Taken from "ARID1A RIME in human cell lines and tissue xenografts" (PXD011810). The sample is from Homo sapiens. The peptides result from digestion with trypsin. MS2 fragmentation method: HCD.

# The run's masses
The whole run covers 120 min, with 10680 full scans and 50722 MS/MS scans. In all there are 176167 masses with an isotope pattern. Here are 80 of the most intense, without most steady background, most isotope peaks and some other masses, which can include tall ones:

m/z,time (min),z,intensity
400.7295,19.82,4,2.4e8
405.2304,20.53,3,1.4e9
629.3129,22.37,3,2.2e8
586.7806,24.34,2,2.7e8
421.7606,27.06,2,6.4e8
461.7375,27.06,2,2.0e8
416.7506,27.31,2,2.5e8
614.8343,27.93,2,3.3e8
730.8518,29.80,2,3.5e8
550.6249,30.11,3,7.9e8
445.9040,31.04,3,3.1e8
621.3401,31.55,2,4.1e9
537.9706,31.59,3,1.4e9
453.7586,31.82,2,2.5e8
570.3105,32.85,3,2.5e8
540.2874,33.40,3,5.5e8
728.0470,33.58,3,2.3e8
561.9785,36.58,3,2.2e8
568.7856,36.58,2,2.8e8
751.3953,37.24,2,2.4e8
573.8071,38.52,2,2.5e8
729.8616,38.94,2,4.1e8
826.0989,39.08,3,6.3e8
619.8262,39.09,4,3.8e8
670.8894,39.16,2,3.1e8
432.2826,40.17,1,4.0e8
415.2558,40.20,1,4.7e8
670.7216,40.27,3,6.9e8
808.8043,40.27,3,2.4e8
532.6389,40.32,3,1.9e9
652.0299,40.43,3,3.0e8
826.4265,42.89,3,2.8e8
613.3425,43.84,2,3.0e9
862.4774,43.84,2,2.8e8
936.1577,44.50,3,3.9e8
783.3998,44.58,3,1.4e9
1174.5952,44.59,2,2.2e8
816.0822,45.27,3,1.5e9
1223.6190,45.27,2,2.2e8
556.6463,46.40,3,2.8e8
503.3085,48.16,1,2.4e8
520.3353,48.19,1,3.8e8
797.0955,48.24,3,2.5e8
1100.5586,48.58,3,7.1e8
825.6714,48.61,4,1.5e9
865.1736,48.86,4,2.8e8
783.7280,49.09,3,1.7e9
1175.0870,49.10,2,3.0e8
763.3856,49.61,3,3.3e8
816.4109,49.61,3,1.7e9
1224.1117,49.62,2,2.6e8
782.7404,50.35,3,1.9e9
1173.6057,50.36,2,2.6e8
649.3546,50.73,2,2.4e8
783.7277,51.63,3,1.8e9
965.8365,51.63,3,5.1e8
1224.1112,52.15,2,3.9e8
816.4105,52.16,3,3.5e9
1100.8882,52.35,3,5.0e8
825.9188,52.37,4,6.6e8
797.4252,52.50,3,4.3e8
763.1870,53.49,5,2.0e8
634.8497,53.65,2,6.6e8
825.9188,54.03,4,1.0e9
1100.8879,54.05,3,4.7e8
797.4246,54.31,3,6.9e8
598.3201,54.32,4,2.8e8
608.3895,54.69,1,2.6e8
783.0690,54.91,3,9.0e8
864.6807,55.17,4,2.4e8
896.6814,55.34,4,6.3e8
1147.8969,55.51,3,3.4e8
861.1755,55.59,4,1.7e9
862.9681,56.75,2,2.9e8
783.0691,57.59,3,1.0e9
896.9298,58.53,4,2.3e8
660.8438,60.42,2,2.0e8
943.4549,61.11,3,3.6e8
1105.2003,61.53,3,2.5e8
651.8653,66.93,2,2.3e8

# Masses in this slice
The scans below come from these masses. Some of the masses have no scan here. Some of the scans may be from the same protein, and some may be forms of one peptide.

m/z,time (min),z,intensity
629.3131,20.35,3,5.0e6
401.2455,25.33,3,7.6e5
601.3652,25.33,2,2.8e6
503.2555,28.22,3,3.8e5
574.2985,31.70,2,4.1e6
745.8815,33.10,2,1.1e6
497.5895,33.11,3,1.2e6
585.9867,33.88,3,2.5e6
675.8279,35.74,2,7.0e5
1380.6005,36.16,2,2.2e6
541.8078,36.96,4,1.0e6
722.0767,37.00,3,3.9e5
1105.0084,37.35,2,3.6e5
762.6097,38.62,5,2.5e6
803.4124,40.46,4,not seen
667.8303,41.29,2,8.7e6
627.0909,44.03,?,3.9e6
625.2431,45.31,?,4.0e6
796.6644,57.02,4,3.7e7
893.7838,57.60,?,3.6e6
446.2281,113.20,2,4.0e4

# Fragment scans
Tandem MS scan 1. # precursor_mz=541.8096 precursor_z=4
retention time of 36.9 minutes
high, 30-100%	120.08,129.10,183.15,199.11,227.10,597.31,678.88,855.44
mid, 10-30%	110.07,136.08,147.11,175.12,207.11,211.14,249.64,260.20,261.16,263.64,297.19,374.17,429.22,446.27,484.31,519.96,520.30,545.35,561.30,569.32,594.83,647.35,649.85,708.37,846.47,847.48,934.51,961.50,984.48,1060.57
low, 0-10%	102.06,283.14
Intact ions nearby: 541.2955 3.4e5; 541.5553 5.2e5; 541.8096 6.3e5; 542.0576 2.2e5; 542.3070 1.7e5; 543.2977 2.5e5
Ion assignments:
* 102.06 = immonium E
* 175.12 = y1
* 263.64 = b6^2+
* 297.19 = int(PAK)
* 429.22 = b5
* 545.35 = y5
* 569.32 = a7
* 594.83 = y11^2+
* 597.31 = b7
* 678.88 = y13^2+
* 846.47 = y8
* 847.48 = y8 M+1
* 961.50 = y9
* 1060.57 = y10
Call: ARGGSPAPLPAKVDEATSGLIR picked at isotope +1
Est. probability: 0.90
From: BRD4-interacting chromatin-remodeling complex-associated protein (BICRA, Q9NZM4)

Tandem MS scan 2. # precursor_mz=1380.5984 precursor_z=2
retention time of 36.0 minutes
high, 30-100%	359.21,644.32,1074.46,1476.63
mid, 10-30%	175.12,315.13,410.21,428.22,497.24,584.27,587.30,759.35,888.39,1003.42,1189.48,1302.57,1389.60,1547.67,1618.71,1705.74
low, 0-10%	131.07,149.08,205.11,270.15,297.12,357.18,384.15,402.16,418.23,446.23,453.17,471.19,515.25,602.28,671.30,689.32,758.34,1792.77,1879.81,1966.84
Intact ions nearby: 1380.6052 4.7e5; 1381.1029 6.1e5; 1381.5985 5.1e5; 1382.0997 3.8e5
Ion assignments:
* 175.12 = y1
* 315.13 = b4-H2O
* 359.21 = y3
* 418.23 = a5
* 428.22 = b5-H2O
* 446.23 = b5
* 515.25 = b6-H2O
* 587.30 = y5
* 602.28 = b7-H2O
* 644.32 = y6
* 689.32 = b8-H2O
* 759.35 = y7
* 888.39 = y8
* 1003.42 = y9
* 1074.46 = y10
* 1189.48 = y11
* 1302.57 = y12
* 1389.60 = y13
* 1476.63 = y14
* 1547.67 = y15
* 1618.71 = y16
* 1705.74 = y17
* 1792.77 = y18
* 1879.81 = y19
* 1966.84 = y20
Call: ASSSLSSSSSSSSAASSLDADEDGPMPSR
Est. probability: 0.99
From: BRD4-interacting chromatin-remodeling complex-associated protein (BICRA, Q9NZM4)

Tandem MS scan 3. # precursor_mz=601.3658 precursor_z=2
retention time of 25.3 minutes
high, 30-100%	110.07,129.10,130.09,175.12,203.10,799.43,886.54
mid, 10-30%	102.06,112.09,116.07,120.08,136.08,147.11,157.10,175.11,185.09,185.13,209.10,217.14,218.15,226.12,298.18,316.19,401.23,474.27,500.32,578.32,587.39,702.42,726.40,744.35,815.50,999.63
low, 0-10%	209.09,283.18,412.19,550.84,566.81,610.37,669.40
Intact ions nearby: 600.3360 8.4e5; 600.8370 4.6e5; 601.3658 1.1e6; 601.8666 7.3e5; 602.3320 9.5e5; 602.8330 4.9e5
Ion assignments:
* 129.10 = y1-H2O
* 130.09 = y1-NH3
* 147.11 = y1
* 175.11 = a2
* 185.09 = b2-H2O
* 185.13 = int(LA)
* 203.10 = b2
* 218.15 = y2
* 298.18 = b3-H2O
* 316.19 = b3
* 500.32 = b5
* 550.84 = y10^2+
* 587.39 = y5
* 702.42 = y6
* 815.50 = y7
* 886.54 = y8
* 999.63 = y9
Call: TTLALDKQLAK
Est. probability: 0.99
From: BRD4-interacting chromatin-remodeling complex-associated protein (BICRA, Q9NZM4)

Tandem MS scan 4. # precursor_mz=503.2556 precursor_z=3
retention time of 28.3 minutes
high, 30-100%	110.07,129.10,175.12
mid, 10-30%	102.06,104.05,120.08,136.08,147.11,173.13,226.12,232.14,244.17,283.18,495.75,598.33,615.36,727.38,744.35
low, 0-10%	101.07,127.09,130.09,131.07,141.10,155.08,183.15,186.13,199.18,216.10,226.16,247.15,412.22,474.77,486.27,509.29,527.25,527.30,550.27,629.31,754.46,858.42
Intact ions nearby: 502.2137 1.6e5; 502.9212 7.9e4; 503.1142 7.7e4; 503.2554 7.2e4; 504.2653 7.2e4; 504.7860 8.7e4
Ion assignments:
* 102.06 = immonium E
* 104.05 = immonium M
* 120.08 = b2-NH3^2+
* 175.12 = y1
* 486.27 = y4-CH4SO
* 509.29 = b5-H2O
* 527.30 = b5
* 550.27 = y4
* 598.33 = b6
* 727.38 = b7
* 858.42 = b8
Call: RVSPSAEMVM(ox)IDR picked at isotope +1
Est. probability: 0.98
From: BRD4-interacting chromatin-remodeling complex-associated protein (BICRA, Q9NZM4)

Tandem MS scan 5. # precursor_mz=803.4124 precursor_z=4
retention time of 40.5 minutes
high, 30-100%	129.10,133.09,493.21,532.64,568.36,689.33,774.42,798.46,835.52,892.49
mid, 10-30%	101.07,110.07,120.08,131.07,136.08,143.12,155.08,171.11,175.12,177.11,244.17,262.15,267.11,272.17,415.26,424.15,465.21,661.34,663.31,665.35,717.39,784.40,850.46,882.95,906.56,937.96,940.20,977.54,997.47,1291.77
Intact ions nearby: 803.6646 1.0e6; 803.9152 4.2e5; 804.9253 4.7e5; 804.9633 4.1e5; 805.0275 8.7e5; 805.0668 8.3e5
Ion assignments:
* 101.07 = immonium Q
* 175.12 = y1
* 568.36 = y5
* 717.39 = y13^2+
* 835.52 = y8
* 850.46 = b8
* 906.56 = y9
* 937.96 = y18-NH3^2+
Call: MLKGPPPEPAASAAQGTGDPDWEAPGLPPAKR picked at isotope +1
Est. probability: 0.60
From: BRD4-interacting chromatin-remodeling complex-associated protein (BICRA, Q9NZM4), if the peptide is right

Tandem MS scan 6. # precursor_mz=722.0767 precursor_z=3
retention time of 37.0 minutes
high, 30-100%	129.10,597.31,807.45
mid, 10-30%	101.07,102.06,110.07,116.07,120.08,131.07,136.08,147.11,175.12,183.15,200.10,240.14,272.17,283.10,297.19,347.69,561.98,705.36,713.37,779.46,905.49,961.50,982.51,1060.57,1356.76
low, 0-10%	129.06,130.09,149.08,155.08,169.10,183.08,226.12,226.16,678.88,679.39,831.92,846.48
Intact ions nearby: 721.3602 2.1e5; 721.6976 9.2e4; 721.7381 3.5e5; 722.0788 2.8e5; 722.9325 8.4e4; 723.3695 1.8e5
Ion assignments:
* 102.06 = immonium E
* 175.12 = y1
* 297.19 = int(PAK)
* 347.69 = b8^2+
* 597.31 = b7
* 678.88 = y13^2+
* 679.39 = y13^2+ M+1
* 779.46 = a9
* 807.45 = b9
* 846.48 = y8
* 961.50 = y9
* 1060.57 = y10
* 1356.76 = y13
Call: ARGGSPAPLPAKVDEATSGLIR picked at isotope +1
Est. probability: 0.90
From: BRD4-interacting chromatin-remodeling complex-associated protein (BICRA, Q9NZM4)

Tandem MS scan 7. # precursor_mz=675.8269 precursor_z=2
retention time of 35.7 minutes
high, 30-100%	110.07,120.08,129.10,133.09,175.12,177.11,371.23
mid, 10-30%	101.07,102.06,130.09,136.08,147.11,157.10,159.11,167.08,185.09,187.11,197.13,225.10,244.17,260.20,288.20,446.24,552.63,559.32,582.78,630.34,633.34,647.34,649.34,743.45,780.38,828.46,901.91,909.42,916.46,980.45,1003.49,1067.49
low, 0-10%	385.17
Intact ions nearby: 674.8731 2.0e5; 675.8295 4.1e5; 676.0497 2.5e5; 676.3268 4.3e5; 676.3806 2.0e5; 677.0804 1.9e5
Ion assignments:
* 102.06 = immonium E
* 159.11 = a2
* 175.12 = y1
* 187.11 = b2
* 582.78 = y10^2+
* 649.34 = y5
* 780.38 = y6
* 909.42 = y7
* 916.46 = y8-CH4SO
* 980.45 = y8
* 1003.49 = y9-CH4SO
* 1067.49 = y9
Call: VSPSAEMVM(ox)IDR
Est. probability: 0.50
Runners-up: VSPSAEM(ox)VMIDR (0.45)
The doubt is over which residue is modified.
From: BRD4-interacting chromatin-remodeling complex-associated protein (BICRA, Q9NZM4)

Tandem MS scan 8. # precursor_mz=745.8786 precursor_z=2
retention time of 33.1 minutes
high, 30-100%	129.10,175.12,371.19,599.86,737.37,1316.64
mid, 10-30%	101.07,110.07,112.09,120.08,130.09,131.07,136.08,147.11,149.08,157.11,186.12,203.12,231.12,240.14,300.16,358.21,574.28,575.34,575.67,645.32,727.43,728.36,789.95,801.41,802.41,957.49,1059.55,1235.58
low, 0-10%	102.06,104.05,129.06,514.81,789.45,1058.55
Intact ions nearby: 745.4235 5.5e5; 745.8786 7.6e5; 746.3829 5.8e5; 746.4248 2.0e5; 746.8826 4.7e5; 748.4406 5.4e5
Ion assignments:
* 102.06 = immonium E
* 104.05 = immonium M
* 112.09 = immonium R-NH3
* 157.11 = y1-H2O
* 175.12 = y1
* 371.19 = int(VSPS)
* 737.37 = prec-NH3^2+
* 957.49 = b9
* 1235.58 = y11
* 1316.64 = b12
Call: RVSPSAEMVMIDR
Est. probability: 0.90
From: BRD4-interacting chromatin-remodeling complex-associated protein (BICRA, Q9NZM4)

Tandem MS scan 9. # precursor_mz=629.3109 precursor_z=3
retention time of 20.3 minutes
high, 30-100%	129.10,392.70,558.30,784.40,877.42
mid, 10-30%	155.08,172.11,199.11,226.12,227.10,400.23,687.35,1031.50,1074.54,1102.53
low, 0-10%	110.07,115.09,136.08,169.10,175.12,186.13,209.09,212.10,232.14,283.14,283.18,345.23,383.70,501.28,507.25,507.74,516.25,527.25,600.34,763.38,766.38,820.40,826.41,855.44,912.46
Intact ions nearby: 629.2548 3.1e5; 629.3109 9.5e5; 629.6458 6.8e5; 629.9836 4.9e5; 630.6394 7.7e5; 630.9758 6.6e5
Ion assignments:
* 136.08 = immonium Y
* 155.08 = int(GP)
* 169.10 = int(AP)
* 175.12 = y1
* 199.11 = int(TP)
* 209.09 = int(PE-H2O)
* 212.10 = int(GGP)
* 226.12 = int(PGA)
* 227.10 = int(PE)
* 232.14 = y2
* 283.14 = int(GPGA)
* 383.70 = y8-H2O^2+
* 392.70 = y8^2+
* 400.23 = y4
* 501.28 = y5
* 507.25 = b10-H2O^2+
* 507.74 = b10-NH3^2+
* 516.25 = b10^2+
* 558.30 = y6
* 687.35 = y7
* 763.38 = b6
* 766.38 = y8-H2O
* 784.40 = y8
* 820.40 = b7
* 855.44 = y9
* 877.42 = b8
* 912.46 = y10
* 1031.50 = b10
* 1074.54 = a11
* 1102.53 = b11
Call: TYRENVGGPGAPEGTPAGR
Est. probability: 0.99
From: BRD4-interacting chromatin-remodeling complex-associated protein (BICRA, Q9NZM4)

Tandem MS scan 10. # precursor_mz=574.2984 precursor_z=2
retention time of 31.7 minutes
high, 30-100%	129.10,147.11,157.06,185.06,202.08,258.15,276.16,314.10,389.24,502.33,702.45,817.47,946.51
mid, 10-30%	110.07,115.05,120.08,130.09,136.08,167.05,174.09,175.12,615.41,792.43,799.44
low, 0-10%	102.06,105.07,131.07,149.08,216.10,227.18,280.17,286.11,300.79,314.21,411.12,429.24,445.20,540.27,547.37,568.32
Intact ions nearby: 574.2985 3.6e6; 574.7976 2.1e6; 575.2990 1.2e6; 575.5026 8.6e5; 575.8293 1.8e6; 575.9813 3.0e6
Ion assignments:
* 102.06 = immonium E
* 129.10 = y1-H2O
* 130.09 = y1-NH3
* 147.11 = y1
* 174.09 = a2
* 185.06 = b2-NH3
* 202.08 = b2
* 227.18 = int(LI)
* 258.15 = y2-H2O
* 276.16 = y2
* 314.10 = b3-NH3
* 314.21 = int(SLI)
* 389.24 = y3
* 429.24 = int(DSLI)
* 445.20 = int(EDSL)
* 502.33 = y4
* 615.41 = y5
* 702.45 = y6
* 817.47 = y7
* 946.51 = y8
Call: SNEDSLILEK
Est. probability: 0.99
From: PHD finger protein 14 (PHF14, O94880)

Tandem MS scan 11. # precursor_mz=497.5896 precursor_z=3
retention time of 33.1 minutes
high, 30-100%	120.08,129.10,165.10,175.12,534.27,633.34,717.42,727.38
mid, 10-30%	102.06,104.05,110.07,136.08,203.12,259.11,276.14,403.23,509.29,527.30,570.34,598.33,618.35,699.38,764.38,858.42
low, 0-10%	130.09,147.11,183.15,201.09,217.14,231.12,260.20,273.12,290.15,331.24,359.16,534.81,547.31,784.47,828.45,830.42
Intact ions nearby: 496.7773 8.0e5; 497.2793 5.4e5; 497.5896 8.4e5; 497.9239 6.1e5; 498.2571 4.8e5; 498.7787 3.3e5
Ion assignments:
* 102.06 = immonium E
* 104.05 = immonium M
* 120.08 = b2-NH3^2+
* 175.12 = y1
* 201.09 = int(AE)
* 203.12 = int(MV-CO)
* 231.12 = int(MV)
* 273.12 = y2-NH3
* 290.15 = y2
* 403.23 = y3
* 509.29 = b5-H2O
* 527.30 = b5
* 534.27 = y4
* 570.34 = a6
* 598.33 = b6
* 633.34 = y5
* 699.38 = a7
* 727.38 = b7
* 764.38 = y6
* 830.42 = a8
* 858.42 = b8
Call: RVSPSAEMVMIDR
Est. probability: 0.99
From: BRD4-interacting chromatin-remodeling complex-associated protein (BICRA, Q9NZM4)

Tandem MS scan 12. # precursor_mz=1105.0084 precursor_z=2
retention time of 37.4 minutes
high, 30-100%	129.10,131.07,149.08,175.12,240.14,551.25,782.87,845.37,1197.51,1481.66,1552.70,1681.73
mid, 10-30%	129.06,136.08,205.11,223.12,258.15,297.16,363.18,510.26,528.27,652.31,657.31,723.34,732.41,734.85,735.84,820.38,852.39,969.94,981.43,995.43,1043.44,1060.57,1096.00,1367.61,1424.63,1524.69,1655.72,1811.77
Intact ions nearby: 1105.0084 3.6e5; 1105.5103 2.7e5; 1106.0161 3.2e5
Ion assignments:
* 136.08 = immonium Y
* 175.12 = y1
* 240.14 = int(EK-H2O)
* 258.15 = int(EK)
* 510.26 = b4-H2O
* 528.27 = b4
* 652.31 = y5
* 657.31 = b5
* 723.34 = y6
* 852.39 = y7
* 969.94 = y18^2+
* 981.43 = y8
* 1096.00 = prec-H2O^2+
* 1197.51 = y10
* 1367.61 = y12
* 1424.63 = y13
* 1481.66 = y14
* 1552.70 = y15
* 1681.73 = y16
Call: (ac)-VEKEEAGGGISEEEAAQYDR
Est. probability: 0.99
From: SUMO-activating enzyme subunit 1 (SAE1, Q9UBE0)

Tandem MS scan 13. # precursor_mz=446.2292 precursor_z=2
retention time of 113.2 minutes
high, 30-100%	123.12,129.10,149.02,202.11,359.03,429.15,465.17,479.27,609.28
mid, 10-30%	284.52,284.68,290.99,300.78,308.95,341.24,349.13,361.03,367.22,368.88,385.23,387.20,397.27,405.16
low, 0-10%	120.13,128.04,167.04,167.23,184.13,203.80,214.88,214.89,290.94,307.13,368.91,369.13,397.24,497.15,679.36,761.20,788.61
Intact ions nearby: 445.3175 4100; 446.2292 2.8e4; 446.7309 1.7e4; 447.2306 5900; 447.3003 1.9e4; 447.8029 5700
Ion assignments: nothing assigned
Call: no confident match

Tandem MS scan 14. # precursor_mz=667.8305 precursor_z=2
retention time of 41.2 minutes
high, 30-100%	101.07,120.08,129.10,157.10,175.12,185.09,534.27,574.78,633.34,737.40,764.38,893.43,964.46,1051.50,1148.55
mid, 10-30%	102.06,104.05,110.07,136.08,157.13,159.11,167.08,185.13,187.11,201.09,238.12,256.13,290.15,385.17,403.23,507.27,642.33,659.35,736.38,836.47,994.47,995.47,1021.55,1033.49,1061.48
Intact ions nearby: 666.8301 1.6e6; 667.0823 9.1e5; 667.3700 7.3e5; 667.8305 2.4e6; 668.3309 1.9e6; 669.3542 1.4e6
Against scan 11, this peptide measures about 156.10 Da lighter. The peaks in common include scan 11's y1, y2, y3, y4, y5 and y6.
Ion assignments:
* 102.06 = immonium E
* 104.05 = immonium M
* 157.10 = int(SP-CO)
* 159.11 = a2
* 167.08 = int(SP-H2O)
* 175.12 = y1
* 185.09 = int(SP)
* 187.11 = b2
* 201.09 = int(AE)
* 238.12 = int(PSA-H2O)
* 256.13 = int(PSA)
* 290.15 = y2
* 385.17 = int(PSAE)
* 403.23 = y3
* 534.27 = y4
* 574.78 = y10^2+
* 633.34 = y5
* 764.38 = y6
* 893.43 = y7
* 964.46 = y8
* 1033.49 = y9-H2O
* 1051.50 = y9
* 1148.55 = y10
Call: VSPSAEMVMIDR
Est. probability: 0.99
From: BRD4-interacting chromatin-remodeling complex-associated protein (BICRA, Q9NZM4)

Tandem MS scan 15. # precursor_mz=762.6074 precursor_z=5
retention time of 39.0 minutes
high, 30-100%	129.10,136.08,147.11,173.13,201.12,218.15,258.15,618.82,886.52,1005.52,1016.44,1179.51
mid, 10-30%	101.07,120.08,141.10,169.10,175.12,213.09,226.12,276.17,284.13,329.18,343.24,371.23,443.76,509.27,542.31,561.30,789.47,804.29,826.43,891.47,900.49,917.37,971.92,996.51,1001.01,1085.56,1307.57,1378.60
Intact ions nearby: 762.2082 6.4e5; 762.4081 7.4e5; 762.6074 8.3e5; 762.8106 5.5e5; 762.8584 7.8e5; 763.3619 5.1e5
Ion assignments:
* 101.07 = immonium Q
* 129.10 = y1-H2O
* 147.11 = y1
* 173.13 = a2
* 201.12 = b2
* 226.12 = int(APG)
* 258.15 = b3
* 343.24 = a4
* 371.23 = b4
* 443.76 = y8^2+
* 542.31 = int(PPPHL)
* 789.47 = y7
* 886.52 = y8
* 1005.52 = y21-NH3^2+
Call: SLGLPIAASSEGHRLPGHGPLSSSAPGASTQPPPHLPTK picked at isotope +2
Est. probability: 0.50
Runners-up: SLGLPIAASSEGHRLPGHGPLSSSAPGASTQ(deam)PPPHLPTK picked at isotope +1 (0.10)
A deamidated peptide is hard to tell from a heavier isotope of the unmodified one.
From: BRD4-interacting chromatin-remodeling complex-associated protein (BICRA, Q9NZM4), if the peptide is right

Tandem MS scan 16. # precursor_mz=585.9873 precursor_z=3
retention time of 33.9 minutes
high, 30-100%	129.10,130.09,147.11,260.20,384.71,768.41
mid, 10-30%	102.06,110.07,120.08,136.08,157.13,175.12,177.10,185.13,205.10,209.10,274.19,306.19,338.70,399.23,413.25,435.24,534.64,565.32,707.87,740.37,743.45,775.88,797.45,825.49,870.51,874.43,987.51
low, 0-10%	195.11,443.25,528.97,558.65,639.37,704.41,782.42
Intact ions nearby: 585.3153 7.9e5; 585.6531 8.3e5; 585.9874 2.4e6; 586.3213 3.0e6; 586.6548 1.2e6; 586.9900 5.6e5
Ion assignments: nothing assigned
Call: no peptide assigned

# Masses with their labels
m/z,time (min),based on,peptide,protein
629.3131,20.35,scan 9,TYRENVGGPGAPEGTPAGR,BICRA
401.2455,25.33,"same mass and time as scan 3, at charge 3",TTLALDKQLAK,BICRA
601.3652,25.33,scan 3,TTLALDKQLAK,BICRA
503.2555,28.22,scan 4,RVSPSAEMVM(ox)IDR picked at isotope +1,BICRA
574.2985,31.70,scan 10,SNEDSLILEK,PHF14
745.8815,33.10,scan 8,RVSPSAEMVMIDR,BICRA
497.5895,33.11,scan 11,RVSPSAEMVMIDR,BICRA
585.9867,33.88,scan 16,unknown,-
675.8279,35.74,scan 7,VSPSAEMVM(ox)IDR (site uncertain),BICRA
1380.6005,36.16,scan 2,ASSSLSSSSSSSSAASSLDADEDGPMPSR,BICRA
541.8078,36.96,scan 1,ARGGSPAPLPAKVDEATSGLIR picked at isotope +1,BICRA
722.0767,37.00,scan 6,ARGGSPAPLPAKVDEATSGLIR picked at isotope +1,BICRA
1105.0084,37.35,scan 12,(ac)-VEKEEAGGGISEEEAAQYDR,SAE1
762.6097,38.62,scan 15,SLGLPIAASSEGHRLPGHGPLSSSAPGASTQPPPHLPTK picked at isotope +2 (only a guess),"BICRA, if the peptide is right"
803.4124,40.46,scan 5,MLKGPPPEPAASAAQGTGDPDWEAPGLPPAKR picked at isotope +1 (uncertain),"BICRA, if the peptide is right"
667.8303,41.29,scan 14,VSPSAEMVMIDR,BICRA
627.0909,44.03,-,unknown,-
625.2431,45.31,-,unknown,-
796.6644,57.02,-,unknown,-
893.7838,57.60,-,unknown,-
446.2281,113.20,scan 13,unknown,-

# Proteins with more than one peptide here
- Scans 1, 2, 3, 4, 6, 7, 8, 9, 11 and 14: 6 peptides of BRD4-interacting chromatin-remodeling complex-associated protein (BICRA, Q9NZM4). These scans cover residues 1165-1177, 1185-1195, 1264-1292 and 1390-1430 of its 1560 residues. Scans 5 and 15 may belong here too.